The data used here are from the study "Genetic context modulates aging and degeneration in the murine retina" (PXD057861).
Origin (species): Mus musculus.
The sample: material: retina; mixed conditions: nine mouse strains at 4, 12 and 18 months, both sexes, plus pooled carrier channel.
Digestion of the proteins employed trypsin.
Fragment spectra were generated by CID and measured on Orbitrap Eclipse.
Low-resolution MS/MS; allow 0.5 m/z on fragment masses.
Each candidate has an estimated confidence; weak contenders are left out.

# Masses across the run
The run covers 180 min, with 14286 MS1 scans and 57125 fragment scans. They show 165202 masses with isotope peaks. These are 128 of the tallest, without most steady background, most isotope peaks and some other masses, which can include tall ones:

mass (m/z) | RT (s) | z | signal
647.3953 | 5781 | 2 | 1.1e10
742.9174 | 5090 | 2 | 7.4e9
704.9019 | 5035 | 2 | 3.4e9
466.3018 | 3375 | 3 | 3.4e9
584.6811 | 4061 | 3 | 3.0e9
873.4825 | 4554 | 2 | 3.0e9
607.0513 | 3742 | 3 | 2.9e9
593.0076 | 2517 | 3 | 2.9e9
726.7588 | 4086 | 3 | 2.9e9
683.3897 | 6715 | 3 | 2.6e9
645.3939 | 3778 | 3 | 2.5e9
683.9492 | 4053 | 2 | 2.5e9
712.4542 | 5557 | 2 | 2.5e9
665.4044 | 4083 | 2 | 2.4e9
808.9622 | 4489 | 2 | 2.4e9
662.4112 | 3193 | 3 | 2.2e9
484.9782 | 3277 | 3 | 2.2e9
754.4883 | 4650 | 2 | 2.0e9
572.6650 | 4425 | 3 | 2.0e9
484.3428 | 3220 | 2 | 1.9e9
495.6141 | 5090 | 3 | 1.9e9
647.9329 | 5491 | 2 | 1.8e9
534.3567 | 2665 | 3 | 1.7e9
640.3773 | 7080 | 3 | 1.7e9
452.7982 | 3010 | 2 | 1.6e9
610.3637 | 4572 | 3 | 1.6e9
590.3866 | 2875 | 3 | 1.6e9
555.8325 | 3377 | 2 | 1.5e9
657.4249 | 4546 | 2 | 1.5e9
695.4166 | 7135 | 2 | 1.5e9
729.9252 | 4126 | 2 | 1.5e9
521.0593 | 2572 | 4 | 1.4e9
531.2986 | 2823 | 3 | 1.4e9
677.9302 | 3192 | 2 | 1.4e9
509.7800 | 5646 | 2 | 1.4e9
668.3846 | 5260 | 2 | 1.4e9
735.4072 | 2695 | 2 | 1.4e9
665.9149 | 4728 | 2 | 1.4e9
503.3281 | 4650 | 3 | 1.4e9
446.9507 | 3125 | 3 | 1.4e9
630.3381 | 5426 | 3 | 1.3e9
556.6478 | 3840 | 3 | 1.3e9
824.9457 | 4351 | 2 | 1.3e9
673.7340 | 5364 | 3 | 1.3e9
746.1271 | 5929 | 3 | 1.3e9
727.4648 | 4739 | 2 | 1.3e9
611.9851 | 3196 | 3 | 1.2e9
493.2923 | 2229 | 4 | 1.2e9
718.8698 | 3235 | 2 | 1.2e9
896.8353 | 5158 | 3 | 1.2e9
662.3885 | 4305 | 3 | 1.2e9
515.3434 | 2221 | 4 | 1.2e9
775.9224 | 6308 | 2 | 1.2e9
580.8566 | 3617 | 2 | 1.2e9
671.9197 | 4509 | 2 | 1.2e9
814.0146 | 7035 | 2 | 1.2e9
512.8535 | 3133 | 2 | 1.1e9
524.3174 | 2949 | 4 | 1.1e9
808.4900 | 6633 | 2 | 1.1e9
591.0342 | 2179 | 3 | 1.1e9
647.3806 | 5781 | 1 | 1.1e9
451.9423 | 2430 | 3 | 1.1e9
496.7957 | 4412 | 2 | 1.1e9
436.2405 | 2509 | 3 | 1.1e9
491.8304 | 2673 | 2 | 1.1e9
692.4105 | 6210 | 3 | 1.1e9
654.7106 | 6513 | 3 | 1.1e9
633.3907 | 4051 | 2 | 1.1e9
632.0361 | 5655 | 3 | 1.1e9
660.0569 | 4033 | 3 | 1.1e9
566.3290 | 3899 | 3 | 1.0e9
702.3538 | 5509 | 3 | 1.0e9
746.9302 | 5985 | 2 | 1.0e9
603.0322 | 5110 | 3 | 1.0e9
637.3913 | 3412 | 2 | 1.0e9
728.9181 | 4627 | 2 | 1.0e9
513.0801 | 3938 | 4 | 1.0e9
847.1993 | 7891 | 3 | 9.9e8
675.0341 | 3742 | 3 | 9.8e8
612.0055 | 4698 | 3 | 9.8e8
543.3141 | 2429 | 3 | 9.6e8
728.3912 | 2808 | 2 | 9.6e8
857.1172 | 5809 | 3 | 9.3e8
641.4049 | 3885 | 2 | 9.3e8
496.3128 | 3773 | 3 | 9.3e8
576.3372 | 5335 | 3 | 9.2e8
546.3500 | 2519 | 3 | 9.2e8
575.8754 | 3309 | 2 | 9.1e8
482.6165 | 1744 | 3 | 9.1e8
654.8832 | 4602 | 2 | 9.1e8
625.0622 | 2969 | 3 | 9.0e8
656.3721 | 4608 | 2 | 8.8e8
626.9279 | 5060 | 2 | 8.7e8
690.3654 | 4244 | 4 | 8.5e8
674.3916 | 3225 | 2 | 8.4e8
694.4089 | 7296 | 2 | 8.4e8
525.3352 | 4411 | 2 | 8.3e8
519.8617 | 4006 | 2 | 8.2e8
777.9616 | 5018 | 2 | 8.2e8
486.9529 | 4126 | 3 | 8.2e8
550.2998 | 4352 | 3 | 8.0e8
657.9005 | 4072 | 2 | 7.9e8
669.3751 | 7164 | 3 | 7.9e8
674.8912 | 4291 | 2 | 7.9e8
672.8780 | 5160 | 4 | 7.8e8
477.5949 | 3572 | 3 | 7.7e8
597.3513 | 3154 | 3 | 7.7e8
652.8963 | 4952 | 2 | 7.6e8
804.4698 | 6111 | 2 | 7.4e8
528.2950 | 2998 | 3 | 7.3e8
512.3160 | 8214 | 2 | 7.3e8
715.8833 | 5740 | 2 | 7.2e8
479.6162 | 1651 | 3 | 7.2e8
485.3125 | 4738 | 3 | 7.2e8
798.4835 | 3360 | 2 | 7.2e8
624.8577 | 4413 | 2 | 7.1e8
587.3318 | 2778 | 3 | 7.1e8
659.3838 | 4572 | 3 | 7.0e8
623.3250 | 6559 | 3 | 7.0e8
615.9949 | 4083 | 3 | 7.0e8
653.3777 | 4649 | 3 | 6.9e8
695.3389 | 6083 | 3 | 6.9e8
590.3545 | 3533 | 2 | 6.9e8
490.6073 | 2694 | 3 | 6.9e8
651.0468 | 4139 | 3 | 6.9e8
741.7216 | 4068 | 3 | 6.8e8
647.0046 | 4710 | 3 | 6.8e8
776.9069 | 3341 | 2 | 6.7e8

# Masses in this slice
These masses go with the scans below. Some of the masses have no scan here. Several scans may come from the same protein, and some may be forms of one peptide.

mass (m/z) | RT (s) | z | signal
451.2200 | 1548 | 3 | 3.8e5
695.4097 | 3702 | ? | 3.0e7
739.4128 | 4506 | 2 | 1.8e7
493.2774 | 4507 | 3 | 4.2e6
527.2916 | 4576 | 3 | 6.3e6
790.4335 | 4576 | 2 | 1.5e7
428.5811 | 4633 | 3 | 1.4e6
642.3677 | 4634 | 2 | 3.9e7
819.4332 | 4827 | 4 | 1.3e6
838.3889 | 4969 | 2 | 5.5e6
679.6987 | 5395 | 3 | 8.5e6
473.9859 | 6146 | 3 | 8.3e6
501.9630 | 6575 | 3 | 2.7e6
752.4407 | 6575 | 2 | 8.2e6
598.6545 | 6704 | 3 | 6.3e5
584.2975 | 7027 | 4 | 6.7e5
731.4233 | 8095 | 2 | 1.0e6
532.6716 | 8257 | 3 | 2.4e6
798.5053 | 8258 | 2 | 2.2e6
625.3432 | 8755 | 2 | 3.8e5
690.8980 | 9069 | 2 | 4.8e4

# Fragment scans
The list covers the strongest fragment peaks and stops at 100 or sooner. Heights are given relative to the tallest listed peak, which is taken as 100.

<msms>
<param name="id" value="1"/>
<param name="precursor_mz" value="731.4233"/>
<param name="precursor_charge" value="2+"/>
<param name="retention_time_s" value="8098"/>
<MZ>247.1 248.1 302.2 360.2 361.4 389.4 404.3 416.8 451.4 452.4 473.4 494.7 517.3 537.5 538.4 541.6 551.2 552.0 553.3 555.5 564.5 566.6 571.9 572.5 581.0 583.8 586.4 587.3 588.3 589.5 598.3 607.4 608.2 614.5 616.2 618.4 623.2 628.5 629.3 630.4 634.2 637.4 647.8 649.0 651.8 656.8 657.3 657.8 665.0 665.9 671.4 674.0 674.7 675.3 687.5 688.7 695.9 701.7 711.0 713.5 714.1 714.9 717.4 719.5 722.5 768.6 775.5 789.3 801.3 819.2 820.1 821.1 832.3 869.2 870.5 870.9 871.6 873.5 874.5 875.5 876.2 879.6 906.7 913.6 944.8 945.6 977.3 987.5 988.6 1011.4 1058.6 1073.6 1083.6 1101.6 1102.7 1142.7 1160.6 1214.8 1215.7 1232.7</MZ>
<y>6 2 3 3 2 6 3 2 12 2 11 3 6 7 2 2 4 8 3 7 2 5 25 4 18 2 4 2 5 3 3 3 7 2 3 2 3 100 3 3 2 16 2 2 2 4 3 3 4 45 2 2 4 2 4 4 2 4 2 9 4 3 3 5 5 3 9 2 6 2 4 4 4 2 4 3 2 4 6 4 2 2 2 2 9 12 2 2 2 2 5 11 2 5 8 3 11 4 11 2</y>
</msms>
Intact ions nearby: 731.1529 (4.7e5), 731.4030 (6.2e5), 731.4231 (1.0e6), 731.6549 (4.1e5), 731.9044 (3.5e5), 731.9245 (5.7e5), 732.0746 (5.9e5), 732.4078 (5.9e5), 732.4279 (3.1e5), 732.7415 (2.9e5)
Proposed peptide: [+304.2071]-VANWGIQSLGL 0.99
Explained peaks: y3 at 302.2, y4 at 389.4, b1 at 404.3, y5 at 517.3, y6 at 630.4, y7 at 687.5, b4 at 775.5, y8 at 873.5, b6 at 945.6, y9 at 987.5, y10 at 1058.6, b7 at 1073.6, b8-H2O at 1142.7, b8 at 1160.6

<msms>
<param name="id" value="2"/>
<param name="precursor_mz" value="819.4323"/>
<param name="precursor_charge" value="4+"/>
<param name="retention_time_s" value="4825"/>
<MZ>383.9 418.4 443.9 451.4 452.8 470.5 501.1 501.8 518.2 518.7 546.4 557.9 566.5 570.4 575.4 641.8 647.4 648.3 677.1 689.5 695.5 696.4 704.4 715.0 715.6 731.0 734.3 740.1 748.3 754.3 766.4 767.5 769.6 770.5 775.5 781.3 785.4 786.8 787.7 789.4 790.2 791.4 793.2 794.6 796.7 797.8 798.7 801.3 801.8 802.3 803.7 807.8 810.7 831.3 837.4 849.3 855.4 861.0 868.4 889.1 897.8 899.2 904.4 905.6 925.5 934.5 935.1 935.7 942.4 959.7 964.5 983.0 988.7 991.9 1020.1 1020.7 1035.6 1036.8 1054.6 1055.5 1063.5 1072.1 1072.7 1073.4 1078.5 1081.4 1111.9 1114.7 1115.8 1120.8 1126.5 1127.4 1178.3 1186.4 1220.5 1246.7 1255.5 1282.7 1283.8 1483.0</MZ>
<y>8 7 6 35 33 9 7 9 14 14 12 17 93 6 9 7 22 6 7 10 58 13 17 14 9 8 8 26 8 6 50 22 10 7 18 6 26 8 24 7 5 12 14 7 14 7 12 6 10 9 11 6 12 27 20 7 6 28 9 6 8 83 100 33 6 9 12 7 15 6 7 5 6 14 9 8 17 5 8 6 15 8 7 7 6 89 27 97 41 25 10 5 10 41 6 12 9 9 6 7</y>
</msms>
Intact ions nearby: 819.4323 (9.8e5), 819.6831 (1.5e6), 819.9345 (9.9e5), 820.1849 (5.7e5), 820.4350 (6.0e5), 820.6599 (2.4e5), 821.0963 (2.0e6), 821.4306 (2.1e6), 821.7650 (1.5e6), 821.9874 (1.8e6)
Proposed peptide: [+304.2071]-LQTQEPLPAGSEQLANGSNPTAAEDK[+304.2071] 0.99
Explained peaks: y4++ at 383.9, b1 at 418.4, y1 at 451.4, b5++ at 452.8, b2 at 546.4, y2 at 566.5, y8++ at 575.4, b3 at 647.4, b3 13C at 648.3, y3 at 695.5, y3 13C at 696.4, y11++ at 704.4, y12++ at 740.1, y4 at 766.4, y4 13C at 767.5, b4 at 775.5, y13++ at 796.7, y5 at 837.4, b14++ at 899.2, b15++ at 934.5, b17++ at 1020.1, y7 at 1035.6, b18-H2O++ at 1054.6, b18++ at 1063.5, y19-H2O++ at 1072.1, y19++ at 1081.4, b7 at 1114.7, b7 13C at 1115.8, b19++ at 1120.8, y21++ at 1186.4, b22++ at 1255.5, b9 at 1282.7, b9 13C at 1283.8

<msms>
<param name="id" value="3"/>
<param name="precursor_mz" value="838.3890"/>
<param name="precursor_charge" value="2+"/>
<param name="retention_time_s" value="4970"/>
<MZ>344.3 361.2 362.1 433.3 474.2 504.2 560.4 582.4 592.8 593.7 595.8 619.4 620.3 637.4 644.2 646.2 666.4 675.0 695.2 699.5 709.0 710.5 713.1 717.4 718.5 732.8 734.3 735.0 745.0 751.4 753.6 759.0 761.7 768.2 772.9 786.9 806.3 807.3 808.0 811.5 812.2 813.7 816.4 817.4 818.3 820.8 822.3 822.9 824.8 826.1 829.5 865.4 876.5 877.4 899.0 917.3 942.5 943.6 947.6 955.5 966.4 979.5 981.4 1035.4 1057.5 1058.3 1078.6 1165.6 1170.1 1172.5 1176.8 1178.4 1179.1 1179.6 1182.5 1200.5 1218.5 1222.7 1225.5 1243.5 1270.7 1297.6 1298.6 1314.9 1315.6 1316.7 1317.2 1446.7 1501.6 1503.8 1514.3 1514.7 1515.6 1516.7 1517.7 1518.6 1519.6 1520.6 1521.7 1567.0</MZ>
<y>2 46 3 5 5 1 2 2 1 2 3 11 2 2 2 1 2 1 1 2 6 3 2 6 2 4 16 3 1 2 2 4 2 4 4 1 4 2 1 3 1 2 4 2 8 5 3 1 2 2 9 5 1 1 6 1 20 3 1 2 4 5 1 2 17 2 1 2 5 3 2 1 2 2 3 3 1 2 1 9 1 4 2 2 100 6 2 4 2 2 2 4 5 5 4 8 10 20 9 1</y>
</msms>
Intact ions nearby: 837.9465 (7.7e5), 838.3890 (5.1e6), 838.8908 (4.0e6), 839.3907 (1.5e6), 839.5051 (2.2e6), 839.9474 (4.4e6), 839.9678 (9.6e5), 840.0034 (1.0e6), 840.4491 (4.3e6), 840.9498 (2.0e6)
Proposed peptide: [+304.2071]-QADDMTSFDWR 0.99
Explained peaks: y2 at 361.2, y2 13C at 362.1, b1 at 433.3, b3 at 619.4, b3 13C at 620.3, y5 at 710.5, b4-NH3 at 717.4, b4-NH3 13C at 718.5, b4 at 734.3, y6 at 811.5, precursor-H2O++ at 829.5, b5 at 865.4, y7 at 942.5, y7 13C at 943.6, b6 at 966.4, y8 at 1057.5, y9 at 1172.5, b8-H2O at 1182.5, b8 at 1200.5, y10 at 1243.5, b9-H2O at 1297.6, b9 at 1315.6, b9 13C at 1316.7, b10 at 1501.6

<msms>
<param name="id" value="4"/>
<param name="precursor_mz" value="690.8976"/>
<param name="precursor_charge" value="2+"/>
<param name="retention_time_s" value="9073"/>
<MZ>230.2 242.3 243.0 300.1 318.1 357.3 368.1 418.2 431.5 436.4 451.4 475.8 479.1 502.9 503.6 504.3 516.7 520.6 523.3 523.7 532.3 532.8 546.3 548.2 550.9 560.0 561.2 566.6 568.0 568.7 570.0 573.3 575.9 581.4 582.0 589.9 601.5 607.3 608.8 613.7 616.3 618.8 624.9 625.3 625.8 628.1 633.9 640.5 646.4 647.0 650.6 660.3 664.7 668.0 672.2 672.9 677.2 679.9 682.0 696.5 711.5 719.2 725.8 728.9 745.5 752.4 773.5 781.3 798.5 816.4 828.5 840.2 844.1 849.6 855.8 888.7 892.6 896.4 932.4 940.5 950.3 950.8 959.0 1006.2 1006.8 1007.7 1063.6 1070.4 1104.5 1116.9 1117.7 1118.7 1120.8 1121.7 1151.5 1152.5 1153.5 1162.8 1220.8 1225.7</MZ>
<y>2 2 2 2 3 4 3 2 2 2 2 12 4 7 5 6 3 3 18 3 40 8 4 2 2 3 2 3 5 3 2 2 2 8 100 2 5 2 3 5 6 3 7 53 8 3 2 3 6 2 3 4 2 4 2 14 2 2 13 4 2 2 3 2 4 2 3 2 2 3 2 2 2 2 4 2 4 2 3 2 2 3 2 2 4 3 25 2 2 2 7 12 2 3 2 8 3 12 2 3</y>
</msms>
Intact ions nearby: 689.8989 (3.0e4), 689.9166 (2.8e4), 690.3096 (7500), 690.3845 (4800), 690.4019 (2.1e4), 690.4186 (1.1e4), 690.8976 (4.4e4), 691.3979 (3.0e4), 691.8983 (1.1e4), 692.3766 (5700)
Proposed peptide: [+304.2071]-MLWNTIVSI 0.80; something unlisted 0.20
Explained peaks: b1 at 436.4, y5 at 532.3, y6 at 646.4, precursor-H2O++ at 682.0, b4 at 849.6, b6 at 1063.6, b7 at 1162.8

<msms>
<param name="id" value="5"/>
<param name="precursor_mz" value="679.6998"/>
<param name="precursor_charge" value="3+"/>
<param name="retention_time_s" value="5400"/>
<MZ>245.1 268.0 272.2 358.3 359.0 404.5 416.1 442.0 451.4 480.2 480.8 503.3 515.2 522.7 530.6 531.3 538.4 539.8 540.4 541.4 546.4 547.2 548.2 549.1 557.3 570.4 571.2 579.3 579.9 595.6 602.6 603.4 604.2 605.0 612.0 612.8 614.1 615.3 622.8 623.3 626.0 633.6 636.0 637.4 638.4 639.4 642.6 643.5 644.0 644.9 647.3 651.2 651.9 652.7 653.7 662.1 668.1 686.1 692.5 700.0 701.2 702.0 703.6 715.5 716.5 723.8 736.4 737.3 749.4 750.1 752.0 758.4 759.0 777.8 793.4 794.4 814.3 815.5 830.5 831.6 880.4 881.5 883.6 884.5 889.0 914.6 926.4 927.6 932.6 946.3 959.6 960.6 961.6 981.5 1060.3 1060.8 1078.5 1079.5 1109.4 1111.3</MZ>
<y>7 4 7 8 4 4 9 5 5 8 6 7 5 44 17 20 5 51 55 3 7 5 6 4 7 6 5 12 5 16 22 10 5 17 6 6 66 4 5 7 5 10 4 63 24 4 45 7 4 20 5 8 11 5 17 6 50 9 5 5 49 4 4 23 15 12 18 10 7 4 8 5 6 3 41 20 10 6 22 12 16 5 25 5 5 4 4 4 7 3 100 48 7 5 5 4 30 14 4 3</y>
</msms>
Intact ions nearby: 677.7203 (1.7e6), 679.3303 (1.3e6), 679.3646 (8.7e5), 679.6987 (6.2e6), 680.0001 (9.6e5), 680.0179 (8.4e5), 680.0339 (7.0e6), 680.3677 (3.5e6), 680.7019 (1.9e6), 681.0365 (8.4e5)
Proposed peptide: [+304.2071]-VVVLDEPTSGVDPYSR 0.99
Explained peaks: b1 at 404.5, b2 at 503.3, y10++ at 539.8, b8++ at 579.3, b3 at 602.6, b3 13C at 603.4, b9-H2O++ at 614.1, y5 at 637.4, y5 13C at 638.4, b10-H2O++ at 642.6, b10++ at 651.2, b11++ at 701.2, b4 at 715.5, y6 at 736.4, y6 13C at 737.3, y7 at 793.4, y7 13C at 794.4, b5 at 830.5, b5 13C at 831.6, y8 at 880.4, y8 13C at 881.5, b6 at 959.6, b6 13C at 960.6, y9 at 981.5, y10 at 1078.5, y10 13C at 1079.5

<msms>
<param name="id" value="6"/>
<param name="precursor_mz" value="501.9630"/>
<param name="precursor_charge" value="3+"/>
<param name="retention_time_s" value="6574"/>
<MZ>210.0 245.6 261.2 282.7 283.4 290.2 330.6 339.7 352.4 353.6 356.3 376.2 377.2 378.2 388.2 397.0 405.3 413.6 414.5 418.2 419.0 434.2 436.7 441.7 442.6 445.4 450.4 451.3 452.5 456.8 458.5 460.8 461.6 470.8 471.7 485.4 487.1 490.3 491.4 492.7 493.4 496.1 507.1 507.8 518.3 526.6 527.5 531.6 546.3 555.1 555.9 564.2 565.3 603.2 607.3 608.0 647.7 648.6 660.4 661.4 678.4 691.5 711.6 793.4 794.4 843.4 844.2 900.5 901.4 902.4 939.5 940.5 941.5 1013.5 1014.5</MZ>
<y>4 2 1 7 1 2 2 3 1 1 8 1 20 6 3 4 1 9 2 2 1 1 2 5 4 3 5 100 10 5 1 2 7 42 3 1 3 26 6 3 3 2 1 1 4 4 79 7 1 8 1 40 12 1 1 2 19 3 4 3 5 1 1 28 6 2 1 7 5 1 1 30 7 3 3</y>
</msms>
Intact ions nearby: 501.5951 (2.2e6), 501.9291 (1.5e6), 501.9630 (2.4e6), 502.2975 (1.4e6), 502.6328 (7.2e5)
Proposed peptide: [+304.2071]-EMLDFLK[+304.2071] 0.98
Explained peaks: y2++ at 282.7, y3++ at 356.3, b4-H2O++ at 388.2, y4++ at 413.6, y1 at 451.3, y1 13C at 452.5, b6-H2O++ at 518.3, b6++ at 527.5, y2 at 564.2, b3-H2O at 660.4, b3 at 678.4, b4 at 793.4, b4 13C at 794.4, b5 at 940.5, b5 13C at 941.5

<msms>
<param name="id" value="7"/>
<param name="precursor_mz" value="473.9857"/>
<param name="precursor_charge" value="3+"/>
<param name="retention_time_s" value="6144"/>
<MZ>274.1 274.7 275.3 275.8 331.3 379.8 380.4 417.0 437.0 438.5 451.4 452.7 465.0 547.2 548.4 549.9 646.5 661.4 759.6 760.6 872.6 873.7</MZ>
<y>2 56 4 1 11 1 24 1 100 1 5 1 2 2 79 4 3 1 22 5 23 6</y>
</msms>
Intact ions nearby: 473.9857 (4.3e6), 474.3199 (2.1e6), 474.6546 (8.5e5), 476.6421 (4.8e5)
Proposed peptide: [+304.2071]-VELLLPK[+304.2071] 0.75; something unlisted 0.25
Explained peaks: y2++ at 274.7, y3++ at 331.3, b4++ at 380.4, b5++ at 437.0, y1 at 451.4, y2 at 548.4, b3 at 646.5, b4 at 759.6, b4 13C at 760.6, b5 at 872.6, b5 13C at 873.7

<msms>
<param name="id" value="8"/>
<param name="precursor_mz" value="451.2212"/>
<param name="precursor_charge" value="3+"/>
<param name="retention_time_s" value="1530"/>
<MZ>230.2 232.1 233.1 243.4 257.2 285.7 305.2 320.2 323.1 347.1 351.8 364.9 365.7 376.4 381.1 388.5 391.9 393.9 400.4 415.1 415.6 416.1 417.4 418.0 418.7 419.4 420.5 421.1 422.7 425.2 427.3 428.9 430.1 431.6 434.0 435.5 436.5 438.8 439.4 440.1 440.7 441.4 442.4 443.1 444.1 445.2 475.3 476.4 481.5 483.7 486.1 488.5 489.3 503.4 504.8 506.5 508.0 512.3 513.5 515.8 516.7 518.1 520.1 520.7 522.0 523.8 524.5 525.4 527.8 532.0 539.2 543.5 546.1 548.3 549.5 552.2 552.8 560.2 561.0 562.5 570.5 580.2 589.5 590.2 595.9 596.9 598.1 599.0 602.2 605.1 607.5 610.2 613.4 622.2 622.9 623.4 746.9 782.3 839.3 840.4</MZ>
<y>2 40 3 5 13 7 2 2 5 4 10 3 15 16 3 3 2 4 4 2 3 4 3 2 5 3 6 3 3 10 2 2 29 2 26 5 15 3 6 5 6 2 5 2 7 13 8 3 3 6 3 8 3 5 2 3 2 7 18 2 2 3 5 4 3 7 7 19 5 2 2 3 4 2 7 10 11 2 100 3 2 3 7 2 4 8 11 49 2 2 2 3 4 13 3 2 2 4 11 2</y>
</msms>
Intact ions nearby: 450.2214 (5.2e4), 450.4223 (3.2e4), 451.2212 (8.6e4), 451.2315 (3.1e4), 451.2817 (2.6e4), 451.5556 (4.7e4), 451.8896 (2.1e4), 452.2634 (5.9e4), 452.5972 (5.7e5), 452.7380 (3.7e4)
Proposed peptide: [+304.2071]-AHGC[+57.0215]FQDGR 0.99
Explained peaks: y2 at 232.1, b2++ at 257.2, y3 at 347.1, b4++ at 365.7, b1 at 376.4, precursor-H2O+++ at 445.2, y4 at 475.3, y4 13C at 476.4, b2 at 513.5, b7++ at 561.0, y5 at 622.2, y6 at 782.3, y7 at 839.3, y7 13C at 840.4

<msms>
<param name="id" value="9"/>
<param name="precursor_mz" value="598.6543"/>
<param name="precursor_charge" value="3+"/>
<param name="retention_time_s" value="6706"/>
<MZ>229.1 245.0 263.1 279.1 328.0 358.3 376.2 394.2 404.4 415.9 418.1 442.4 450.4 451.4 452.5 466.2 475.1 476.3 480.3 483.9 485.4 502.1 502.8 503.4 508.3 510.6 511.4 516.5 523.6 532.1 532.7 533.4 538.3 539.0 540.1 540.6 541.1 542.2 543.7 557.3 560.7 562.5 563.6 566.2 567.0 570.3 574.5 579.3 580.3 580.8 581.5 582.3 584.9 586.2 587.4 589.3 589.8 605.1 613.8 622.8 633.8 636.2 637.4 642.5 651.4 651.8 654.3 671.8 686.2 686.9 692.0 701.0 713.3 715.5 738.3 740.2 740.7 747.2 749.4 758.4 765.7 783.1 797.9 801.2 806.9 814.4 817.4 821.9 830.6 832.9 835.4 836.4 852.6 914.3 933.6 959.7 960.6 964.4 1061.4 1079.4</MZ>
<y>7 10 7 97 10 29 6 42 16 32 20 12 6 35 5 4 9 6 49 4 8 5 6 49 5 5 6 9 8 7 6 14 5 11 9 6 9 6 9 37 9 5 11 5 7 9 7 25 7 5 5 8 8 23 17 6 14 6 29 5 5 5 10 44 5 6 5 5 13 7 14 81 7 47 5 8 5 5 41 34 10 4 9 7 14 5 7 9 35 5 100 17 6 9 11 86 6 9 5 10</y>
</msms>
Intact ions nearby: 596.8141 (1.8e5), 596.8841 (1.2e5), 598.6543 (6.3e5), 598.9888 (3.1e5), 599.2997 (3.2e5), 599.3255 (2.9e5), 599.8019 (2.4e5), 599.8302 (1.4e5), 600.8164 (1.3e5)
Against scan 5, this peptide measures about 243.14 Da lighter. Shared peaks include that scan's b1, b2, b4, b5, b6, b8++ and b11++. Shifted by that mass: that scan's y5 to 394.2 (y3 here), y10 to 835.4 (y8 here).
Proposed peptide: [+304.2071]-VVVLDEPTSGVDPY 0.99
Explained peaks: y2 at 279.1, y3-H2O at 376.2, y3 at 394.2, b1 at 404.4, b2-H2O at 485.4, b2 at 503.4, a3 at 574.5, b8++ at 579.3, b10-H2O++ at 642.5, b11-H2O++ at 692.0, b11++ at 701.0, b4 at 715.5, b12-H2O++ at 749.4, b12++ at 758.4, b13++ at 806.9, y8-H2O at 817.4, b5 at 830.6, y8 at 835.4, y8 13C at 836.4, b6 at 959.7, b6 13C at 960.6, y9 at 964.4, y10 at 1079.4

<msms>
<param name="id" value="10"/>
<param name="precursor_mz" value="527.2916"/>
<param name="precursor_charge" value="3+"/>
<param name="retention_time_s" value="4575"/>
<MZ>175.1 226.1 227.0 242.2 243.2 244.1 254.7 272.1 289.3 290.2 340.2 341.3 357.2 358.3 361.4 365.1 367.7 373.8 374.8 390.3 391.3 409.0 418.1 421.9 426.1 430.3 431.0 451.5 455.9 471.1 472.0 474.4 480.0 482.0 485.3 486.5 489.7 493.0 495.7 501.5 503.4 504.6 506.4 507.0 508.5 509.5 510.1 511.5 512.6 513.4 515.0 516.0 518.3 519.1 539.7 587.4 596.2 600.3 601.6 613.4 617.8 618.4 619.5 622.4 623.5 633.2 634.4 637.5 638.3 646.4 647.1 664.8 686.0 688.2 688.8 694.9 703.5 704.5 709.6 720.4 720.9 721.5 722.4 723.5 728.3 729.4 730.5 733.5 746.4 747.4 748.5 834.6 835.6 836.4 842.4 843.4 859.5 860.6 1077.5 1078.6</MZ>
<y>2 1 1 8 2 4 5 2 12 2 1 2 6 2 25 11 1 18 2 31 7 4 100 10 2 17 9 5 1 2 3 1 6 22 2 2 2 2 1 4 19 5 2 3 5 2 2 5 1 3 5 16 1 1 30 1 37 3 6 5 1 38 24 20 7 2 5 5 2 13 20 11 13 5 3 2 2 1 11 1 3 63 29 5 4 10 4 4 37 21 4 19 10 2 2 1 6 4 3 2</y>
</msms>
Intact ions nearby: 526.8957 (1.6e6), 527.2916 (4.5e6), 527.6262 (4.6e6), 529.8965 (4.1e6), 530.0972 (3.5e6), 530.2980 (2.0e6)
Proposed peptide: [+304.2071]-STEVLQDLTNR 0.99
Explained peaks: y2 at 289.3, b4++ at 361.4, y6++ at 373.8, y3 at 390.3, y3 13C at 391.3, b5++ at 418.1, y7++ at 430.3, y8++ at 480.0, b6++ at 482.0, y4 at 503.4, b7++ at 539.7, b8++ at 596.2, y5 at 618.4, b3 at 622.4, b3 13C at 623.5, b9++ at 646.4, b4 at 721.5, b4 13C at 722.4, y6-NH3 at 729.4, y6-NH3 13C at 730.5, y6 at 746.4, y6 13C at 747.4, b5 at 834.6, b5 13C at 835.6, y7 at 859.5

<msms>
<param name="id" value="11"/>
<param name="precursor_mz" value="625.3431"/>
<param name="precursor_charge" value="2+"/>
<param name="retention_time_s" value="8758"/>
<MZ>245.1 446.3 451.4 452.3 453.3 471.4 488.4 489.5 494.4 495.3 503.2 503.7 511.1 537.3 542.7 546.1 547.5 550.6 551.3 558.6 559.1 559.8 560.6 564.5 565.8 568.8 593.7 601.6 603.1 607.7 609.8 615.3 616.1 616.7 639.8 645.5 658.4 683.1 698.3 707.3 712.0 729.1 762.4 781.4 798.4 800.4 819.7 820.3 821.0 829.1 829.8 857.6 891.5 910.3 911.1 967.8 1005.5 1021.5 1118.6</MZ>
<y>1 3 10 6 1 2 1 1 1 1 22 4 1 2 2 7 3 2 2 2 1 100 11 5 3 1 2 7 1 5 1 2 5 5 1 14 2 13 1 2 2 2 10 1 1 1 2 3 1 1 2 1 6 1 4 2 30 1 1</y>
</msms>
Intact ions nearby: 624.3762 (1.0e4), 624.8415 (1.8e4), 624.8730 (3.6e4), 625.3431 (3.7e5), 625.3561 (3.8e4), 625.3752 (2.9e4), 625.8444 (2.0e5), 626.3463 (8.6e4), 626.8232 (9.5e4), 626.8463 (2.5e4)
Proposed peptide: [+304.2071]-FYFENLL 0.99
Explained peaks: y4-NH3 at 471.4, b3 at 762.4, b4 at 891.5, b5 at 1005.5

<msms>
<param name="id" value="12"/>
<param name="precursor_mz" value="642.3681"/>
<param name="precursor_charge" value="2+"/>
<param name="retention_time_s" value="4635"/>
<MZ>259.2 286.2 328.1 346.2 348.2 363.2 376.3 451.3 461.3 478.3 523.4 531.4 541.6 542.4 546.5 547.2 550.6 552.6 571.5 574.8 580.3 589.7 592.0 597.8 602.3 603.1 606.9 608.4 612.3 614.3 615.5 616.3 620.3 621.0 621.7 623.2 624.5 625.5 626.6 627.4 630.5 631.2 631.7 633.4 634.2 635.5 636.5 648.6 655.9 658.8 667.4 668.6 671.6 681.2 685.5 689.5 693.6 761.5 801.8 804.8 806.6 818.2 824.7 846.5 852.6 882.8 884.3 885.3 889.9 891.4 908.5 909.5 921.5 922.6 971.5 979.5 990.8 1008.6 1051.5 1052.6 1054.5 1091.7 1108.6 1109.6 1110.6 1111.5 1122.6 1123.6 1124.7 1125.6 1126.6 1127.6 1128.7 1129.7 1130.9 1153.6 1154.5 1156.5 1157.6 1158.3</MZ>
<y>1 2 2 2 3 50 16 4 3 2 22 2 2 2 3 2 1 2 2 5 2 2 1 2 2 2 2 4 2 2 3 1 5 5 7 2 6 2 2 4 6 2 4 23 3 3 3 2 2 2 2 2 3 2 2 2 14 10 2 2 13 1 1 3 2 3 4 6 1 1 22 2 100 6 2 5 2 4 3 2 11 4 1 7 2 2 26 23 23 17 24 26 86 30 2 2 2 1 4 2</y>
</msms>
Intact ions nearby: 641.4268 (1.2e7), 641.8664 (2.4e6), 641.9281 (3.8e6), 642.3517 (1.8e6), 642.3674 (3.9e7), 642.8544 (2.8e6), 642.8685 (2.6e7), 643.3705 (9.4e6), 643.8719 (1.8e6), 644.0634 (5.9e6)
Proposed peptide: [+304.2071]-AFLGIDSTR 0.99
Explained peaks: y3-NH3 at 346.2, a1 at 348.2, y3 at 363.2, b1 at 376.3, b2 at 523.4, a3 at 608.4, precursor-H2O++ at 633.4, b3 at 636.5, b4 at 693.6, y7 at 761.5, b5 at 806.6, y8 at 908.5, y8 13C at 909.5, b6 at 921.5, b6 13C at 922.6, b7 at 1008.6, b8-H2O at 1091.7, b8 at 1109.6, b8 13C at 1110.6

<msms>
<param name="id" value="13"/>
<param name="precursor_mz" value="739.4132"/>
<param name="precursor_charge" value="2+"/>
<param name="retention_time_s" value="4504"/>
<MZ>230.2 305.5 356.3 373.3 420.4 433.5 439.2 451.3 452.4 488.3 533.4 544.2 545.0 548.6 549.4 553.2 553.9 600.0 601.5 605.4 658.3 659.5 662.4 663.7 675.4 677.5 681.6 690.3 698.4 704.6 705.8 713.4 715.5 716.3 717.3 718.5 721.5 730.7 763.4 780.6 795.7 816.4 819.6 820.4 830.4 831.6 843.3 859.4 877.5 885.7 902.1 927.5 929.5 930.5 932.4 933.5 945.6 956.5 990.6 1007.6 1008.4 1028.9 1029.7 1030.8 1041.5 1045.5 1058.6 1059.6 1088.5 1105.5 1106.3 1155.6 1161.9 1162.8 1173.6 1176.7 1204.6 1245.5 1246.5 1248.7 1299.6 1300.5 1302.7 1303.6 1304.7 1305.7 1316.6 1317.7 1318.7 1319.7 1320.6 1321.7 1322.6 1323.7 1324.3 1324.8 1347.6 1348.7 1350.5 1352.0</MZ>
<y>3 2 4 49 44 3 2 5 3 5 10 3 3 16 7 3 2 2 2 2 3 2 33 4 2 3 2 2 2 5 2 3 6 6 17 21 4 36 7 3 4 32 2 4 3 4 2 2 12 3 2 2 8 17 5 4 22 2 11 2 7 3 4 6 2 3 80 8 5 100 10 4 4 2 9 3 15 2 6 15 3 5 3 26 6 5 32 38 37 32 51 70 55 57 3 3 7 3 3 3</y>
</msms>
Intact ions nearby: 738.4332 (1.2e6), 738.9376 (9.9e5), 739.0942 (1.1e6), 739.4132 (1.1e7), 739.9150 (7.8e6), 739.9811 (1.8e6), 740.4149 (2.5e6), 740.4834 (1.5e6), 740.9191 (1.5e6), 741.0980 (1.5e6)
Proposed peptide: [+304.2071]-DIETNLDVVR 0.99
Explained peaks: y3-NH3 at 356.3, y3 at 373.3, b1 at 420.4, y4 at 488.3, b2 at 533.4, y5 at 601.5, b3 at 662.4, y6-NH3 at 698.4, y6 at 715.5, precursor-H2O++ at 730.7, b4 at 763.4, y7 at 816.4, b5-H2O at 859.4, b5 at 877.5, y8-H2O at 927.5, y8 at 945.6, b6 at 990.6, y9 at 1058.6, y9 13C at 1059.6, b7-NH3 at 1088.5, b7 at 1105.5, b7 13C at 1106.3, a8 at 1176.7, b8 at 1204.6, b9 at 1303.6, b9 13C at 1304.7

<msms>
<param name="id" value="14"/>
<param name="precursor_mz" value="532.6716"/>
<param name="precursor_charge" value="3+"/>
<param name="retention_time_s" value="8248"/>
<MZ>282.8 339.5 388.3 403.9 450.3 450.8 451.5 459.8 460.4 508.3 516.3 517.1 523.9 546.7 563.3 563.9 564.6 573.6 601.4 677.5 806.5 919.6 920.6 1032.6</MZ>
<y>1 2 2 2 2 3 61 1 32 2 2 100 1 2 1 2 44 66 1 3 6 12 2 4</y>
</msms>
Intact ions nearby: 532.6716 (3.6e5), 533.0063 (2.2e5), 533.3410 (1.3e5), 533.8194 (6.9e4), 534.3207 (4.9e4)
Proposed peptide: [+304.2071]-SIWDLLLK[+304.2071] 0.90
Explained peaks: y1 or b5-H2O++ at 451.5, b5++ at 460.4, b6++ at 517.1, y2 or b7-H2O++ at 564.6, b7++ at 573.6, y3 at 677.5, b4 at 806.5, b5 at 919.6, b5 13C at 920.6, b6 at 1032.6

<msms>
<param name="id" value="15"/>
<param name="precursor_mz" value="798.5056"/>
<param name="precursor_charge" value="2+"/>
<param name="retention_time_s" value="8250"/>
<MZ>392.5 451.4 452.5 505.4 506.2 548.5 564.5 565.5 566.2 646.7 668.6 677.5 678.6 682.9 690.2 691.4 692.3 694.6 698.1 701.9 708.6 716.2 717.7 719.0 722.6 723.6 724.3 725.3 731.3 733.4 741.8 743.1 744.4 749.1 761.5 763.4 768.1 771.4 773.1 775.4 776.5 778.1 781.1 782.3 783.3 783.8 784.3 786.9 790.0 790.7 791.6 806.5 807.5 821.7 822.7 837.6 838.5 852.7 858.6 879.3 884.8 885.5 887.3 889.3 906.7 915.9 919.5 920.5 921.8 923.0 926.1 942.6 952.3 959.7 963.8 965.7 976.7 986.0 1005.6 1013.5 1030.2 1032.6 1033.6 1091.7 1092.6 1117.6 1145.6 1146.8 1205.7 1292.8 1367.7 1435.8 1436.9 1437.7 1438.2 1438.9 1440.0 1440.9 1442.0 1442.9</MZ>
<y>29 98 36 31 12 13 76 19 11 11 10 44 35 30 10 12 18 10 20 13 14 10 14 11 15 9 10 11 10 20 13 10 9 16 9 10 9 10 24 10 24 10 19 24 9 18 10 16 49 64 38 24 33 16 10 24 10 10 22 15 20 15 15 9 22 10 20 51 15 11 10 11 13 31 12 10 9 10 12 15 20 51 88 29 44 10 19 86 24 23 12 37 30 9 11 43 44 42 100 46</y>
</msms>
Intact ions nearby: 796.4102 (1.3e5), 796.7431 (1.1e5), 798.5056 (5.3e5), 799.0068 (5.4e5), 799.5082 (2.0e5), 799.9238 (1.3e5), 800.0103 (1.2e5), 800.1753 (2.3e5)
Same neutral mass as scan 14, at another charge and at about the same time. The peaks in common include scan 14's b4, b5, b6 and y3.
Proposed peptide: [+304.2071]-SIWDLLLK[+304.2071] 0.95
Explained peaks: y1 at 451.4, y1 13C at 452.5, b2 at 505.4, y2 at 564.5, y2 13C at 565.5, y3 at 677.5, b3 at 691.4, y4 at 790.7, y4 13C at 791.6, b4 at 806.5, b5 at 919.5, b6 at 1032.6, y6 at 1091.7

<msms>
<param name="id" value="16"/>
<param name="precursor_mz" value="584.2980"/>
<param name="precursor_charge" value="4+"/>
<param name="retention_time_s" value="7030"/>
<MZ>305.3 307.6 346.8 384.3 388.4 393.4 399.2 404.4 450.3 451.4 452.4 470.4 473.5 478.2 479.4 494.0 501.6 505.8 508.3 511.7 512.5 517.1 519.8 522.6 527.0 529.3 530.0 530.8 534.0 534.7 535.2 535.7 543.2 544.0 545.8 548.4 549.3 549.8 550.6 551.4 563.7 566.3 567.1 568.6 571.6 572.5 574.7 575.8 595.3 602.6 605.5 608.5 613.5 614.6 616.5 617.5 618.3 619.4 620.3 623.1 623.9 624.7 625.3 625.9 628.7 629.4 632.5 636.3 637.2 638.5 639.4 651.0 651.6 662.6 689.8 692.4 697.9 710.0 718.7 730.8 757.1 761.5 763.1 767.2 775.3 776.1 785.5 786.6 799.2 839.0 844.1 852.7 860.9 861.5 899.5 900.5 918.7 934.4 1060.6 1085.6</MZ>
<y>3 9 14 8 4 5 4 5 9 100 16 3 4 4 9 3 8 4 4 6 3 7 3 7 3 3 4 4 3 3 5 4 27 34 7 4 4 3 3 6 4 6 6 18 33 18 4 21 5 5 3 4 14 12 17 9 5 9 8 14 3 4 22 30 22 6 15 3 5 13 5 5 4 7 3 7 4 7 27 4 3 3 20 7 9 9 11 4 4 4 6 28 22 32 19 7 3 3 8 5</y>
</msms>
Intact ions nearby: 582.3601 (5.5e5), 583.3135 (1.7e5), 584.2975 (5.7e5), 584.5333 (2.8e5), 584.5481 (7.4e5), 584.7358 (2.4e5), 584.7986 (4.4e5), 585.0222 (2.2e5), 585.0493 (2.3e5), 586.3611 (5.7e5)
Proposed peptide: [+304.2071]-VFSFNWYEDNNYK[+304.2071] 0.99
Explained peaks: b1 at 404.4, b5++ at 450.3, y1 at 451.4, y1 13C at 452.4, y5++ at 479.4, b6++ at 543.2, y6++ at 544.0, b2 at 551.4, y7++ at 625.3, b3 at 638.5, b3 13C at 639.4, y8++ at 718.7, y9++ at 775.3, b4 at 785.5, b4 13C at 786.6, b11++ at 860.9, b5 at 899.5, b5 13C at 900.5, b6 at 1085.6

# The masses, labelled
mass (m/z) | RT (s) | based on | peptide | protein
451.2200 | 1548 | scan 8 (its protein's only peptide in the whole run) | [+304.2071]-AHGC[+57.0215]FQDGR | Irf2bpl (rests on one peptide)
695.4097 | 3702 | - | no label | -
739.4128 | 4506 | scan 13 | [+304.2071]-DIETNLDVVR | Abca4
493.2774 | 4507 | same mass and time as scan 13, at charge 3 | [+304.2071]-DIETNLDVVR | Abca4
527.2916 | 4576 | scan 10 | [+304.2071]-STEVLQDLTNR | Abca4
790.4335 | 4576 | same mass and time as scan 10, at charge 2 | [+304.2071]-STEVLQDLTNR | Abca4
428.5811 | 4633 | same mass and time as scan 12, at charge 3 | [+304.2071]-AFLGIDSTR | Abca4
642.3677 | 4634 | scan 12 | [+304.2071]-AFLGIDSTR | Abca4
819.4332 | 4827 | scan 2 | [+304.2071]-LQTQEPLPAGSEQLANGSNPTAAEDK[+304.2071] | Abca4
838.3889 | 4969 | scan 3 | [+304.2071]-QADDMTSFDWR | Abca4
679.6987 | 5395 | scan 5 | [+304.2071]-VVVLDEPTSGVDPYSR | Abca4
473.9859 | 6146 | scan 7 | [+304.2071]-VELLLPK[+304.2071] (uncertain) | Mpc2 (or a close relative), if the peptide is right
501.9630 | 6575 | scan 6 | [+304.2071]-EMLDFLK[+304.2071] | Abca4
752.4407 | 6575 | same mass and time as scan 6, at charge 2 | [+304.2071]-EMLDFLK[+304.2071] | Abca4
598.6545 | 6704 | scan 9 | [+304.2071]-VVVLDEPTSGVDPY | Abca4
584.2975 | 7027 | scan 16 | [+304.2071]-VFSFNWYEDNNYK[+304.2071] | Abca4
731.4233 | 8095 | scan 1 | [+304.2071]-VANWGIQSLGL | Abca4
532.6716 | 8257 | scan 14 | [+304.2071]-SIWDLLLK[+304.2071] | Abca4 (or a close relative)
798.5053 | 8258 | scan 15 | [+304.2071]-SIWDLLLK[+304.2071] | Abca4 (or a close relative)
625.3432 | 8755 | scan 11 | [+304.2071]-FYFENLL | Camk2b (or a close relative)
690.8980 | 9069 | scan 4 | [+304.2071]-MLWNTIVSI (uncertain) | Abca4, if the peptide is right

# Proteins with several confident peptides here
- Scans 1, 2, 3, 5, 6, 9, 10, 12, 13, 14, 15 and 16: 11 peptides of Retinal-specific phospholipid-transporting ATPase ABCA4 (Abca4, O35600). These scans cover residues 334-355, 490-500, 993-1002, 1082-1097, 1099-1106, 1517-1527, 1600-1606, 2049-2059 and 2279-2304 of its 2310 residues. 1 of the peptides could also come from a close relative. Scan 4 may belong here too.